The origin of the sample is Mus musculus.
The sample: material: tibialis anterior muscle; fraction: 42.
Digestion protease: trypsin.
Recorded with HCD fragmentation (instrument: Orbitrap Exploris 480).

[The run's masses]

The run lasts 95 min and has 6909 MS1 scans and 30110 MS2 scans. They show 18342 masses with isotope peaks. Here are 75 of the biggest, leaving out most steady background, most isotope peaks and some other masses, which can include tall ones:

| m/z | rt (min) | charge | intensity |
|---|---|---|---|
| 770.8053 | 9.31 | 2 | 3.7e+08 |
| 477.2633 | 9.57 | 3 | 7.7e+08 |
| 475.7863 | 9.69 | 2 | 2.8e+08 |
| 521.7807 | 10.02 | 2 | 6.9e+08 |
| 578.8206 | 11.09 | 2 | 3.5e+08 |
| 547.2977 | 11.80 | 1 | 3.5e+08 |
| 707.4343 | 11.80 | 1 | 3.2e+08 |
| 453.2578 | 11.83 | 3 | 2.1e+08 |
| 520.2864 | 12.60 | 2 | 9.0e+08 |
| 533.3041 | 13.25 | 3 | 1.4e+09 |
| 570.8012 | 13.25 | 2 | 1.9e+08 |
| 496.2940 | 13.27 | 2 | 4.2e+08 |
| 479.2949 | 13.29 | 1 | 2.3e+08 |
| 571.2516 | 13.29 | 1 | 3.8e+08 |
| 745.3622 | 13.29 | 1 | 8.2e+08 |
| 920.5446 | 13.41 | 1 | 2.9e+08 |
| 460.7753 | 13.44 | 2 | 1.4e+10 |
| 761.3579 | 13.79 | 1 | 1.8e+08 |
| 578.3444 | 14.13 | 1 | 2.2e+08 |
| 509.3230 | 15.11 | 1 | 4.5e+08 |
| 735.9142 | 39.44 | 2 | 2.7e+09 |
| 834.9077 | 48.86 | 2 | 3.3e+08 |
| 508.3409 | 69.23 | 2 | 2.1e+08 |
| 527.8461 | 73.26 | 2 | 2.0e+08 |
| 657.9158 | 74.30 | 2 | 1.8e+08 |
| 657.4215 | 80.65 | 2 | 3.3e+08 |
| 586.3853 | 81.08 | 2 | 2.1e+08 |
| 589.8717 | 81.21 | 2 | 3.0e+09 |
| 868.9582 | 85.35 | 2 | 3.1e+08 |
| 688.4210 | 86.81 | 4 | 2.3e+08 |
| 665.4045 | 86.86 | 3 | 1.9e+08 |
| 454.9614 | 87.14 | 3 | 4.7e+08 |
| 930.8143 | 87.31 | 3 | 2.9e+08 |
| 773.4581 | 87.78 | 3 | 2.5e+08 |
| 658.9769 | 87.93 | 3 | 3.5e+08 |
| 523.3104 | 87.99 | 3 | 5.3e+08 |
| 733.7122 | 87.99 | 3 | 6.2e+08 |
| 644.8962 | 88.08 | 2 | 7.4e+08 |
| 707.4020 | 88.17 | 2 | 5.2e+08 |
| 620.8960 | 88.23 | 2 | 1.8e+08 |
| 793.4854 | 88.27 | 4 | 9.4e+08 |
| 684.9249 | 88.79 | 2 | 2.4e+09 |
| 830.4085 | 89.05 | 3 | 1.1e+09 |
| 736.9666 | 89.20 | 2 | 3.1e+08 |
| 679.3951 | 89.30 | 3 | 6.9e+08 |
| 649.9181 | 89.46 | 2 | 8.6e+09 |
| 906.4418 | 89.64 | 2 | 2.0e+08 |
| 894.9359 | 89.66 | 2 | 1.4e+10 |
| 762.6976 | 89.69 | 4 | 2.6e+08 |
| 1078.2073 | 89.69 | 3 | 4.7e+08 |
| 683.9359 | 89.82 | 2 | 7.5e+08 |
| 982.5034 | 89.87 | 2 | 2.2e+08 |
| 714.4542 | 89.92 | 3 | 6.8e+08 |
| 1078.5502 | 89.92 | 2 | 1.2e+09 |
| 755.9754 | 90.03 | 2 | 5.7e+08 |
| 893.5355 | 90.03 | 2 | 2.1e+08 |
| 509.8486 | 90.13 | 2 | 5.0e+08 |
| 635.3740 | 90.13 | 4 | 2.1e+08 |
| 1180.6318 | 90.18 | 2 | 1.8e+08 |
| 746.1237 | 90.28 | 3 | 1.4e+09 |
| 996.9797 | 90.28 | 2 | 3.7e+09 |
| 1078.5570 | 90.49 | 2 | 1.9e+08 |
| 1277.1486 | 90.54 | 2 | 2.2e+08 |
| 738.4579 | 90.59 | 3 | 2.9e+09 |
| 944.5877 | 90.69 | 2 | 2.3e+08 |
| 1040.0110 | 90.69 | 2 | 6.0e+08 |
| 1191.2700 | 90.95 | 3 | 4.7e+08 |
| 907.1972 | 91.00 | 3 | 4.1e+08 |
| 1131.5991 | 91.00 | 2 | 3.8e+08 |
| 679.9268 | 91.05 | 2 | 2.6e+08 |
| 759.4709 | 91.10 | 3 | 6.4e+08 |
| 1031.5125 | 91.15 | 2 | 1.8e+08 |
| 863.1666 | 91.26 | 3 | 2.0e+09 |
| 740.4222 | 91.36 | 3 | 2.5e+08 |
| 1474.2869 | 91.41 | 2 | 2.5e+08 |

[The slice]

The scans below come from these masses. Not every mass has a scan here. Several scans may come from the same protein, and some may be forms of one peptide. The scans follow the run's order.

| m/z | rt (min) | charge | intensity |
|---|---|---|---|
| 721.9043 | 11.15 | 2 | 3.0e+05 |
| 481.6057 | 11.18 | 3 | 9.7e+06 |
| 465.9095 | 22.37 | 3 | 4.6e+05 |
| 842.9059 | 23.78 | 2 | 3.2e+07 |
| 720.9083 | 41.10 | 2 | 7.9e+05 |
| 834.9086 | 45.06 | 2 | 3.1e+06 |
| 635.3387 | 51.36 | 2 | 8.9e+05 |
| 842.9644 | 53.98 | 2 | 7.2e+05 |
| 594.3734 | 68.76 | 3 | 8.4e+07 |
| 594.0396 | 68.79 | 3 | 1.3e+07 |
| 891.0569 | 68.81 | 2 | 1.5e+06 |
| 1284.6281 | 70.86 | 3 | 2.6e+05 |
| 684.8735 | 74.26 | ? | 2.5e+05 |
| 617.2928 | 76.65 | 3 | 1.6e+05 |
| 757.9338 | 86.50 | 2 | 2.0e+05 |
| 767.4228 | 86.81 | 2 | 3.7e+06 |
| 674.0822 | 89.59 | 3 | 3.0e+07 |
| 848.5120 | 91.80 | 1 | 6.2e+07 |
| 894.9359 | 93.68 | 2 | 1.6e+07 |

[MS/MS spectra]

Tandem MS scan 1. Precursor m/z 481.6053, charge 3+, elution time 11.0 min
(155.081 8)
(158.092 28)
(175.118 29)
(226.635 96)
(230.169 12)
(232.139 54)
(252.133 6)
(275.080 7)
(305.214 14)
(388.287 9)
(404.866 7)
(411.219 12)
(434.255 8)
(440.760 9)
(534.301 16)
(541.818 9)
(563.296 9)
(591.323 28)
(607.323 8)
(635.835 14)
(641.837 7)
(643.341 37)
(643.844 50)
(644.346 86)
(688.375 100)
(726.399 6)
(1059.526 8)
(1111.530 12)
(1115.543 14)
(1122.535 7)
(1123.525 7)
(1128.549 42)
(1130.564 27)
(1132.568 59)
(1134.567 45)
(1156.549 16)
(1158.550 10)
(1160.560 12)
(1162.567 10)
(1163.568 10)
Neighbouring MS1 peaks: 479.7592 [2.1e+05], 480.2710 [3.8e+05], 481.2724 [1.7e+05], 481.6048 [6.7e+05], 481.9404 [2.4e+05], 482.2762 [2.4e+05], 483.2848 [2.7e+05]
Top candidate: [+304.2071]-EESK[+304.2071]EGR
Probability correct: 99%
Protein: MICOS complex subunit Mic27 (Apool, Q78IK4)
Assigned peaks:
ion	m/z
y1-NH3	158.092
y1	175.118
y2	232.139
whole tag	305.214
b1	434.255
y5++	440.760
b4++	541.818
b2	563.296

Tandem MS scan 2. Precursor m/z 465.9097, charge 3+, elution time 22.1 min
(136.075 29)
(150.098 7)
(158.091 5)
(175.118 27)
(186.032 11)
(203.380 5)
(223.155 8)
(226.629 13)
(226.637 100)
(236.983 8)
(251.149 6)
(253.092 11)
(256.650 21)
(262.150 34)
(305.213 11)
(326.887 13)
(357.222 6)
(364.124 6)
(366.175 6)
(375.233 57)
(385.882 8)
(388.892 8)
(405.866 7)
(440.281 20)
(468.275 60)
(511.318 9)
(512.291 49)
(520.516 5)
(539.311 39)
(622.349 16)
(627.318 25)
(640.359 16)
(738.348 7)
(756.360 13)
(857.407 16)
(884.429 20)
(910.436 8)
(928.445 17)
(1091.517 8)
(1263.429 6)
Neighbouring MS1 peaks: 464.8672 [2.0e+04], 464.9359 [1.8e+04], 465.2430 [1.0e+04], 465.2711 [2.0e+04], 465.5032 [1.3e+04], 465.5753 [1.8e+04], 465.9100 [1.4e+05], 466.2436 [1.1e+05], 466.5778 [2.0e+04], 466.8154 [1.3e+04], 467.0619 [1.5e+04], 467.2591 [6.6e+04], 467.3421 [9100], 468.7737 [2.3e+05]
Top candidate: [+304.2071]-YATEDHLSR
Probability correct: 99%
Protein: Transmembrane 4 L6 family member 1 (Tm4sf1, Q64302)
Assigned peaks:
ion	m/z
immonium Y	136.075
y1-NH3	158.091
y1	175.118
HL-CO internal	223.155
HL internal	251.149
DH internal	253.092
y4++	256.650
y2	262.150
whole tag	305.213
y3-H2O	357.222
DHL internal	366.175
y3	375.233
a1	440.281
b1	468.275
a2	511.318
y4	512.291
b2	539.311
b3-H2O	622.349
y5	627.318
b3	640.359
y6-H2O	738.348
y6	756.360
y7	857.407
b5	884.429
y8-H2O	910.436
y8	928.445

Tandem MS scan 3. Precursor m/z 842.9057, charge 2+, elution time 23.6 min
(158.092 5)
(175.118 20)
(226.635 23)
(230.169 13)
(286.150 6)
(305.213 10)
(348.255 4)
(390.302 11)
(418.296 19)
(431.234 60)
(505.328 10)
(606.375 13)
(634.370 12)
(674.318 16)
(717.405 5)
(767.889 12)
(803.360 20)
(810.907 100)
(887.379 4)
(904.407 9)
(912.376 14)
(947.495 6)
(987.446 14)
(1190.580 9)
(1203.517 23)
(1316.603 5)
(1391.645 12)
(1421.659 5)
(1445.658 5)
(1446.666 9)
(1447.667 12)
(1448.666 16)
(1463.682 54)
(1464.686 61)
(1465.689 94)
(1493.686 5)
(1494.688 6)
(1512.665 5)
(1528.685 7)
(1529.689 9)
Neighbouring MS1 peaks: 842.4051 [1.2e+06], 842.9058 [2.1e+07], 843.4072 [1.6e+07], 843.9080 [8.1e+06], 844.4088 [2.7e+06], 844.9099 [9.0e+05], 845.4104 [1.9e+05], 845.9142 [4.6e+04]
Top candidate: [+304.2071]-LSEM[+15.9949]TEQDQQR
Probability correct: 99%
Protein: Creatine kinase S-type, mitochondrial (Ckmt2, Q6P8J7)
Assigned peaks:
ion	m/z
y1-NH3	158.092
y1	175.118
y2-NH3	286.150
whole tag	305.213
a1	390.302
b1	418.296
y3	431.234
b2	505.328
a3	606.375
b3	634.370
y5	674.318
b4-CH4SO	717.405
y6	803.360
parent-CH4SO++	810.907
y7-NH3	887.379
y7	904.407
b6-CH4SO	947.495
y8-CH4SO	987.446
b8-CH4SO	1190.580
y10-CH4SO	1203.517

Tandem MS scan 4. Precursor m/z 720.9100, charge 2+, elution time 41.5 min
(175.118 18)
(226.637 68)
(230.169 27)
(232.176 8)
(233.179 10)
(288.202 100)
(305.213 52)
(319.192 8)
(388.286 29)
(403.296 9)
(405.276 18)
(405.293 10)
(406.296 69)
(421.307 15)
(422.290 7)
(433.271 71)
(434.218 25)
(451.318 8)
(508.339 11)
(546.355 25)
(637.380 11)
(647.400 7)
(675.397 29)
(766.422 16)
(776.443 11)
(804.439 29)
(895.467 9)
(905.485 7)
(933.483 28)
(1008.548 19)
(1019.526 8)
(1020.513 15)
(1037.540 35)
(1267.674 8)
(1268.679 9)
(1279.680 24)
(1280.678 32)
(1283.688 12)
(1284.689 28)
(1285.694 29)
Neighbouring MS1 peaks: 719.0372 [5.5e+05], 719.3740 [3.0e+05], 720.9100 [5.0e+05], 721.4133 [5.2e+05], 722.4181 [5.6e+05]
Top candidate: [+304.2071]-QLEEEGK[+304.2071]
Probability correct: 99%
Protein: Myosin-6 (Myh6, Q02566)
Assigned peaks:
ion	m/z
whole tag	305.213
a1	405.276
b1	433.271
y1	451.318
y2	508.339
b2	546.355
y3	637.380
a3	647.400
b3	675.397
y4	766.422
a4	776.443
b4	804.439
y5	895.467
a5	905.485
b5	933.483
y6	1008.548

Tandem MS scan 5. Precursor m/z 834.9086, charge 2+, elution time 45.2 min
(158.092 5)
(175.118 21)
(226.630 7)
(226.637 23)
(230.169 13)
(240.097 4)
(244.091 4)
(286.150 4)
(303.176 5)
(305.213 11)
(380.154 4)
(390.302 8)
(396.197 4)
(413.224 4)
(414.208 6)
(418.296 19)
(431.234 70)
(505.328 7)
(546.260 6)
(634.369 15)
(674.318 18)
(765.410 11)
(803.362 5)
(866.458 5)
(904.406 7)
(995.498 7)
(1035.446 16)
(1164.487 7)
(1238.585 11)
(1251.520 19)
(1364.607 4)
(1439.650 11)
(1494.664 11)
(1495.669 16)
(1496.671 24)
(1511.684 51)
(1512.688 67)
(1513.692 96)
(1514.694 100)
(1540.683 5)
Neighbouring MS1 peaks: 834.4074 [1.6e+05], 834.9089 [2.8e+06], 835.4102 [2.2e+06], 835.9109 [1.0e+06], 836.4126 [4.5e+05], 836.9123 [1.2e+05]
Against scan 3, the neutral mass is about 15.99 Da lighter. The peaks in common include that scan's b1, b2, b3, y1, y3, y5, y6 and y7.
Top candidate: [+304.2071]-LSEMTEQDQQR
Probability correct: 99%
Protein: Creatine kinase S-type, mitochondrial (Ckmt2, Q6P8J7)
Assigned peaks:
ion	m/z
y1-NH3	158.092
y1	175.118
y2-NH3	286.150
y2	303.176
whole tag	305.213
a1	390.302
y3-H2O	413.224
y3-NH3	414.208
b1	418.296
y3	431.234
b2	505.328
y4	546.260
b3	634.369
y5	674.318
b4	765.410
y6	803.362
b5	866.458
y7	904.406
b6	995.498
y8	1035.446
y9	1164.487
b8	1238.585
y10	1251.520

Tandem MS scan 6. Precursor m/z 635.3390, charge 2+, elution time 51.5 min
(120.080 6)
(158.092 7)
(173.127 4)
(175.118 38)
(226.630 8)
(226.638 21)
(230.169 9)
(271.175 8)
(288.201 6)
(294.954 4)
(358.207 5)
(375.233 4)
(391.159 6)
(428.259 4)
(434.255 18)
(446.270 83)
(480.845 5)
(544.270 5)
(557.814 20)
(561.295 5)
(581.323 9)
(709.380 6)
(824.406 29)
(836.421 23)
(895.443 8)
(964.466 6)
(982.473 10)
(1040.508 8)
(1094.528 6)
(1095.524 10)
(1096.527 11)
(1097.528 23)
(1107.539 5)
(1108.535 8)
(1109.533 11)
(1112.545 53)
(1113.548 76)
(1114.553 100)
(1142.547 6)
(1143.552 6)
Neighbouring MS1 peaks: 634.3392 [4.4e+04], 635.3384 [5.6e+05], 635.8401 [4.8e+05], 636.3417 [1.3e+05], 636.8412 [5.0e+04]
Top candidate: [+304.2071]-EFQDASLR
Probability correct: 99%
Protein: TBC1 domain family member 1 (Tbc1d1, Q60949)
Assigned peaks:
ion	m/z
immonium F	120.080
y1-NH3	158.092
y1	175.118
y2-NH3	271.175
y2	288.201
y3-NH3	358.207
y3	375.233
FQD internal	391.159
y4-H2O	428.259
b1	434.255
y4	446.270
y5-NH3	544.270
y5	561.295
b2	581.323
b3	709.380
b4	824.406
y7	836.421
b5	895.443
b6-H2O	964.466
b6	982.473

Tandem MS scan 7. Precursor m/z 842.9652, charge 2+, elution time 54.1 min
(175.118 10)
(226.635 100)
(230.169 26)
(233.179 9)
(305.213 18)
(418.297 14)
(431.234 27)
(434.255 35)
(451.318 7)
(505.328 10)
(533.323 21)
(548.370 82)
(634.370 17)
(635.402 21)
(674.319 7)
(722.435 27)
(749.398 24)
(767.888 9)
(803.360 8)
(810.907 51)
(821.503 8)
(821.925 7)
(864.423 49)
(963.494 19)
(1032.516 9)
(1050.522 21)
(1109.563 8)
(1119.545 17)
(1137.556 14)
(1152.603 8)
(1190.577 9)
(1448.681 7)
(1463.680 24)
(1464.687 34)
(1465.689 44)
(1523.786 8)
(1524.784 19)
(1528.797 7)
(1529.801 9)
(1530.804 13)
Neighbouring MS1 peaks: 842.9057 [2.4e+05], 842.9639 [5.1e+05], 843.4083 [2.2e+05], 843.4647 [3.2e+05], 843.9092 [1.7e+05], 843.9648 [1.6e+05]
Top candidate: [+304.2071]-EVTDDVSSPK[+304.2071]
Probability correct: 99%
Protein: Triadin (Trdn, E9Q9K5)
Assigned peaks:
ion	m/z
whole tag	305.213
b1	434.255
y1	451.318
a2	505.328
b2	533.323
y2	548.370
b3	634.370
y3	635.402
y4	722.435
b4	749.398
y5	821.503
b5	864.423
b6	963.494
b7-H2O	1032.516
b7	1050.522
a8	1109.563
b8-H2O	1119.545
b8	1137.556
y8	1152.603

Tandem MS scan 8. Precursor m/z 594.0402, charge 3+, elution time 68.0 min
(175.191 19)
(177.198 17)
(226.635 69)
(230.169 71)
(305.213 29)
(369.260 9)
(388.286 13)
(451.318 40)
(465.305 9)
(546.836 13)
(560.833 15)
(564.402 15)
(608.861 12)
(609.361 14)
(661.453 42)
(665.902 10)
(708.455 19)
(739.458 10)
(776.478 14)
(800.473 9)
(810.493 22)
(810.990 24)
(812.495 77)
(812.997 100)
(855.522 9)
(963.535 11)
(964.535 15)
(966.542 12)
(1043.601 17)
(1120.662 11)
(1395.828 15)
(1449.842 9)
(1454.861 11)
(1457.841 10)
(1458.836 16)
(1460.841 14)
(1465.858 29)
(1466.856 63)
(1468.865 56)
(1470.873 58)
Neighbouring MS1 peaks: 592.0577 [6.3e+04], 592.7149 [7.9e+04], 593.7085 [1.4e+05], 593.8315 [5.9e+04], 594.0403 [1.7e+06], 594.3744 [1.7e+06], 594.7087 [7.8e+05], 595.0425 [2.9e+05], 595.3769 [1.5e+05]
Top candidate: [+304.2071]-K[+304.2071]TSFGSLK[+304.2071]
Probability correct: 90%
Protein: NADH dehydrogenase [ubiquinone] flavoprotein 1, mitochondrial (Ndufv1, Q91YT0)
Assigned peaks:
ion	m/z
whole tag	305.213
b1++	369.260
y1	451.318
y2	564.402
b6++	608.861
b6++ 13C	609.361
y4	708.455
y5	855.522
y7	1043.601

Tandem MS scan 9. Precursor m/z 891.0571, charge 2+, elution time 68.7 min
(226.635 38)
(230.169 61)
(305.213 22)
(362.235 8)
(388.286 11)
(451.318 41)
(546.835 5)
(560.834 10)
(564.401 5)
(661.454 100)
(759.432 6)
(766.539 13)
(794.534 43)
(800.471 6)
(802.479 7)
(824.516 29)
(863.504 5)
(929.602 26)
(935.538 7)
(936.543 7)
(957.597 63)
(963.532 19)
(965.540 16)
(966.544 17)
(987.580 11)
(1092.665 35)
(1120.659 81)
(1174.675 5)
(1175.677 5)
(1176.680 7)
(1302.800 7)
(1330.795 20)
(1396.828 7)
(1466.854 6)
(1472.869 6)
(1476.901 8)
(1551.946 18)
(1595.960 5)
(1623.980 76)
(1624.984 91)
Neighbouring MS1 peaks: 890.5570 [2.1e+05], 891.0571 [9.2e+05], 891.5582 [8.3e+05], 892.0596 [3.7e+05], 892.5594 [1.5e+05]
Top candidate: [+304.2071]-GK[+304.2071]YYPLK[+304.2071]
Probability correct: 99%
Protein: Creatine kinase M-type (Ckm, P07310)
Assigned peaks:
ion	m/z
whole tag	305.213
b1	362.235
y1	451.318
b4++	560.834
y2	564.401
y3	661.454
K[+304.2071]YY internal	759.432
a2	766.539
b2	794.534
y4	824.516
a3	929.602
b3	957.597
y5	987.580
a4	1092.665
b4	1120.659
a6	1302.800
b6	1330.795

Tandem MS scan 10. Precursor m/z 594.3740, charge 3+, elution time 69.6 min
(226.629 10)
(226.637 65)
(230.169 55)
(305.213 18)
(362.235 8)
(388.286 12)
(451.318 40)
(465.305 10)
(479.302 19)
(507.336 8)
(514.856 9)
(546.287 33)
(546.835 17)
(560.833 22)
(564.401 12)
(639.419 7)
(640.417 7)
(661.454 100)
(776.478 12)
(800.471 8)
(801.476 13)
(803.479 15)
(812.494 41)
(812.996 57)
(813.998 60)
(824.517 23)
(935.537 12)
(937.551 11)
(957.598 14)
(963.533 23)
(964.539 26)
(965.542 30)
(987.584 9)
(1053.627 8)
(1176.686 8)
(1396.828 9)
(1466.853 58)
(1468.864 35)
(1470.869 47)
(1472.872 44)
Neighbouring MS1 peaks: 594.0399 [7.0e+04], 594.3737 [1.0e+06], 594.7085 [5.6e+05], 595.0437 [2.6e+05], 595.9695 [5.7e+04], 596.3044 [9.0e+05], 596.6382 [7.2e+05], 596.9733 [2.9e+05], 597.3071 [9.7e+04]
Same neutral mass as scan 9, at another charge. The peaks in common include that scan's b1, b3, b4++, y1, y2, y3, y4 and y5.
Top candidate: [+304.2071]-GK[+304.2071]YYPLK[+304.2071]
Probability correct: 99%
Protein: Creatine kinase M-type (Ckm, P07310)
Assigned peaks:
ion	m/z
whole tag	305.213
b1	362.235
y1	451.318
b3++	479.302
b4++	560.833
y2	564.401
y3	661.454
y4	824.517
b3	957.598
y5	987.584

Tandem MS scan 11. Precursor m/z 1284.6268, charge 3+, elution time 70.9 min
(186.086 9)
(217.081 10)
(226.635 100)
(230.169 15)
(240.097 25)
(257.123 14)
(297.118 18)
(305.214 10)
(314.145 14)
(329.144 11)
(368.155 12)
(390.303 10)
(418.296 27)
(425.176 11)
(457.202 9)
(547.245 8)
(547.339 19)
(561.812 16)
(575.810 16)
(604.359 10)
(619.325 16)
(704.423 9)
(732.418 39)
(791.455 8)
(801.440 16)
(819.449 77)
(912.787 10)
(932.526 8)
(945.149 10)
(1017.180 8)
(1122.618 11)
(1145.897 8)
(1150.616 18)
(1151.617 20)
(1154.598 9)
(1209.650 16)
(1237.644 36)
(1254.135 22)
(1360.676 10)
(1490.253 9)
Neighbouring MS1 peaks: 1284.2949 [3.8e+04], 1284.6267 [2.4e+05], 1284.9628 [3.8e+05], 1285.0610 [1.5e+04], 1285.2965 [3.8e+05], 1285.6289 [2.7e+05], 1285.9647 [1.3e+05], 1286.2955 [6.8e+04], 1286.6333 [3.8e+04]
Top candidate: [+304.2071]-LEGQSPPHSPPK[+304.2071]GPEEDDETIQAEQQQGQS
Probability correct: 90%
Protein: Evolutionarily conserved signaling intermediate in Toll pathway, mitochondrial (Ecsit, Q9QZH6)
Assigned peaks:
ion	m/z
GQ internal	186.086
y2-NH3	217.081
QQ internal	257.123
whole tag	305.214
QQG internal	314.145
QAE internal	329.144
a1	390.303
b1	418.296
QAEQ internal	457.202
y5	547.245
b2	547.339
b8++	575.810
b3	604.359
b9++	619.325
a4	704.423
b4	732.418
a5	791.455
b5-H2O	801.440
b5	819.449
b12++	932.526
a8	1122.618
b8	1150.616
b8 13C	1151.617
a9	1209.650
b9	1237.644

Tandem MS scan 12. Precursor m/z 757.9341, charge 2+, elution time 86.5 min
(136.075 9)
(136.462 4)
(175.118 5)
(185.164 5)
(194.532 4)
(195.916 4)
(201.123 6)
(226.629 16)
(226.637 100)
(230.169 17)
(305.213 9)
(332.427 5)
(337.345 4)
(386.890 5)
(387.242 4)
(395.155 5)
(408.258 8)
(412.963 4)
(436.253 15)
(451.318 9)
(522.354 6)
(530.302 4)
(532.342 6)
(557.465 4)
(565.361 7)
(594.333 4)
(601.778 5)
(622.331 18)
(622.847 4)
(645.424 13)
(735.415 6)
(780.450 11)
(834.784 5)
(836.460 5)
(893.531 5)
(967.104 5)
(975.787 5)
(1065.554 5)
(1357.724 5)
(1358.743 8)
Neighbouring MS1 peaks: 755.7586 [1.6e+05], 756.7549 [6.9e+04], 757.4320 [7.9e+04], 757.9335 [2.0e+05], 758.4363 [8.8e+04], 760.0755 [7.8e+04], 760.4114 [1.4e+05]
Top candidate: [+304.2071]-MWITNGGK[+304.2071]
Probability correct: 95%
Protein: Medium-chain specific acyl-CoA dehydrogenase, mitochondrial (Acadm, P45952)
Assigned peaks:
ion	m/z
whole tag	305.213
a1	408.258
b1	436.253
y1	451.318
y3	565.361
a2	594.333
b2	622.331
b3	735.415
y5	780.450
b4	836.460
y6	893.531

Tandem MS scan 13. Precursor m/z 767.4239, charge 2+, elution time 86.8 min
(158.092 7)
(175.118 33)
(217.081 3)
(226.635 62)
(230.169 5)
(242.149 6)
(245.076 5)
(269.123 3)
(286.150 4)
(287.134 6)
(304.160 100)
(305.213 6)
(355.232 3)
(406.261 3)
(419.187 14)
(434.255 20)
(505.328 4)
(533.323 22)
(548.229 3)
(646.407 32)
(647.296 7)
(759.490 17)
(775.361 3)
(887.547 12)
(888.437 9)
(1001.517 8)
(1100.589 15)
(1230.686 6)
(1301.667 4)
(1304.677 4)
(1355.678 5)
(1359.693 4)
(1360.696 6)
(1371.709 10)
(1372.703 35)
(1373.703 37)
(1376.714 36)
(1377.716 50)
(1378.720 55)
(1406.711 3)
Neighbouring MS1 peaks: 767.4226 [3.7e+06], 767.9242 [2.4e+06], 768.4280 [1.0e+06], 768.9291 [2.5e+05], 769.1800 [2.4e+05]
Top candidate: [+304.2071]-EVLLQVEDER
Probability correct: 99%
Protein: Myosin-11 (Myh11, O08638)
Assigned peaks:
ion	m/z
y1-NH3	158.092
y1	175.118
ED-CO internal	217.081
LQ internal	242.149
ED internal	245.076
y2-H2O	286.150
y2-NH3	287.134
y2	304.160
whole tag	305.213
LLQ internal	355.232
a1	406.261
y3	419.187
b1	434.255
a2	505.328
b2	533.323
y4	548.229
b3	646.407
y5	647.296
b4	759.490
y6	775.361
b5	887.547
y7	888.437
y8	1001.517
y9	1100.589
b8	1230.686

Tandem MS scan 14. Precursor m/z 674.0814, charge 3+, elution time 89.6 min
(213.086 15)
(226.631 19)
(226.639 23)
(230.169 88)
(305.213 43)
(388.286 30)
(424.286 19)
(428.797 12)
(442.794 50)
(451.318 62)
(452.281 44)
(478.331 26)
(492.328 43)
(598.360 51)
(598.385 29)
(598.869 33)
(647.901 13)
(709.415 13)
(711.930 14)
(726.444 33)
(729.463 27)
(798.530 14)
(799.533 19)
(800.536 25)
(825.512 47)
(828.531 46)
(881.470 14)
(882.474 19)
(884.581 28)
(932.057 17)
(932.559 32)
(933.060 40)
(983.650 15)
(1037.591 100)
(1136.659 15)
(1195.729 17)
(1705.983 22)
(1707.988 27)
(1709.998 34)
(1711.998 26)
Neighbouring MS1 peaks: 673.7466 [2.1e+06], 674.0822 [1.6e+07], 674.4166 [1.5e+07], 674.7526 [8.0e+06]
Top candidate: [+304.2071]-FK[+304.2071]VPDVQFK[+304.2071]
Probability correct: 99%
Protein: AHNAK nucleoprotein (Ahnak, E9Q616)
Assigned peaks:
ion	m/z
PD internal	213.086
whole tag	305.213
a1	424.286
b2++	442.794
y1	451.318
b1	452.281
b3++	492.328
y2	598.385
b6++	647.901
y3-NH3	709.415
b7++	711.930
y3	726.444
y4	825.512
b2	884.581
b3	983.650
y6	1037.591
y7	1136.659
b5	1195.729

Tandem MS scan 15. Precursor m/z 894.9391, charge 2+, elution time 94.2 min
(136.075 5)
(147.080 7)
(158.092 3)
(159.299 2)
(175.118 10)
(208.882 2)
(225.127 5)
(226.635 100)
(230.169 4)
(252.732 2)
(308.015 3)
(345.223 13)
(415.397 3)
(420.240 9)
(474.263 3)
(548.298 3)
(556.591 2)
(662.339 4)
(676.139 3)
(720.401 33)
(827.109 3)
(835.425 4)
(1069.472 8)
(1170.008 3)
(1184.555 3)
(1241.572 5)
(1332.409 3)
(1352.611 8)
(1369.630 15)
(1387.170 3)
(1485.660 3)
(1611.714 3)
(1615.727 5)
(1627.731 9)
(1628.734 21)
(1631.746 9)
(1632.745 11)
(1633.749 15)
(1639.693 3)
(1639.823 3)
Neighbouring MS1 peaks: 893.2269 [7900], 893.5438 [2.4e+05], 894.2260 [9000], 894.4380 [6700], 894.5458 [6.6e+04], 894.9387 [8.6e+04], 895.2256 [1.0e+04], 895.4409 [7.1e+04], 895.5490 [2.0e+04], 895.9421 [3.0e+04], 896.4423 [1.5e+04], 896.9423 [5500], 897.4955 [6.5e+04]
Top candidate: [+304.2071]-DQGGYEDFVEGLR
Probability correct: 99%
Protein: Myosin light chain 1/3, skeletal muscle isoform (Myl1, P05977)
Assigned peaks:
ion	m/z
immonium Y	136.075
y1-NH3	158.092
y1	175.118
y3	345.223
b1	420.240
y4	474.263
b2	548.298
b4	662.339
y6	720.401
y7	835.425
b7	1069.472
y10	1184.555
y11	1241.572
y12-NH3	1352.611
y12	1369.630

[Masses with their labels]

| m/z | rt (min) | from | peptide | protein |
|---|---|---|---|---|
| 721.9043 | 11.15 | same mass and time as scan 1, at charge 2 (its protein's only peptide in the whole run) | [+304.2071]-EESK[+304.2071]EGR | Apool (rests on one peptide) |
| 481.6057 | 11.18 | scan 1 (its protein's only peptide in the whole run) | [+304.2071]-EESK[+304.2071]EGR | Apool (rests on one peptide) |
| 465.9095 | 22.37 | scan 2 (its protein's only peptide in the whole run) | [+304.2071]-YATEDHLSR | Tm4sf1 (rests on one peptide) |
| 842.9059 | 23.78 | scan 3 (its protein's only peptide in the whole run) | [+304.2071]-LSEM[+15.9949]TEQDQQR | Ckmt2 (rests on one peptide) |
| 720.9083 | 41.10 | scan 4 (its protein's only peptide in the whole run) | [+304.2071]-QLEEEGK[+304.2071] | Myh6 (rests on one peptide) |
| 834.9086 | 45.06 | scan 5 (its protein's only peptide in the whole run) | [+304.2071]-LSEMTEQDQQR | Ckmt2 (rests on one peptide) |
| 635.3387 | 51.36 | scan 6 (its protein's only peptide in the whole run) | [+304.2071]-EFQDASLR | Tbc1d1 (rests on one peptide) |
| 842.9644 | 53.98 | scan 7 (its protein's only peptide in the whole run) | [+304.2071]-EVTDDVSSPK[+304.2071] | Trdn (rests on one peptide) |
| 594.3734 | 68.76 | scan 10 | [+304.2071]-GK[+304.2071]YYPLK[+304.2071] | Ckm |
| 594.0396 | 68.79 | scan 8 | [+304.2071]-K[+304.2071]TSFGSLK[+304.2071] | Ndufv1 |
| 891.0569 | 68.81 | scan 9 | [+304.2071]-GK[+304.2071]YYPLK[+304.2071] | Ckm |
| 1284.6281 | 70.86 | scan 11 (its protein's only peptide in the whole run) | [+304.2071]-LEGQSPPHSPPK[+304.2071]GPEEDDETIQAEQQQGQS | Ecsit (rests on one peptide) |
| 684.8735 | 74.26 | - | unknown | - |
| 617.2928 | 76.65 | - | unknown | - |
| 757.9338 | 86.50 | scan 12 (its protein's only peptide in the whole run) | [+304.2071]-MWITNGGK[+304.2071] | Acadm (rests on one peptide) |
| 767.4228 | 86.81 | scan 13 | [+304.2071]-EVLLQVEDER | Myh11 |
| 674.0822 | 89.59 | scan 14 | [+304.2071]-FK[+304.2071]VPDVQFK[+304.2071] | Ahnak |
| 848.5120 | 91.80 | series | likely an ethoxylated polymer, in a series 44.026 Da apart in neutral mass | - |
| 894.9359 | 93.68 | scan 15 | [+304.2071]-DQGGYEDFVEGLR | Myl1 |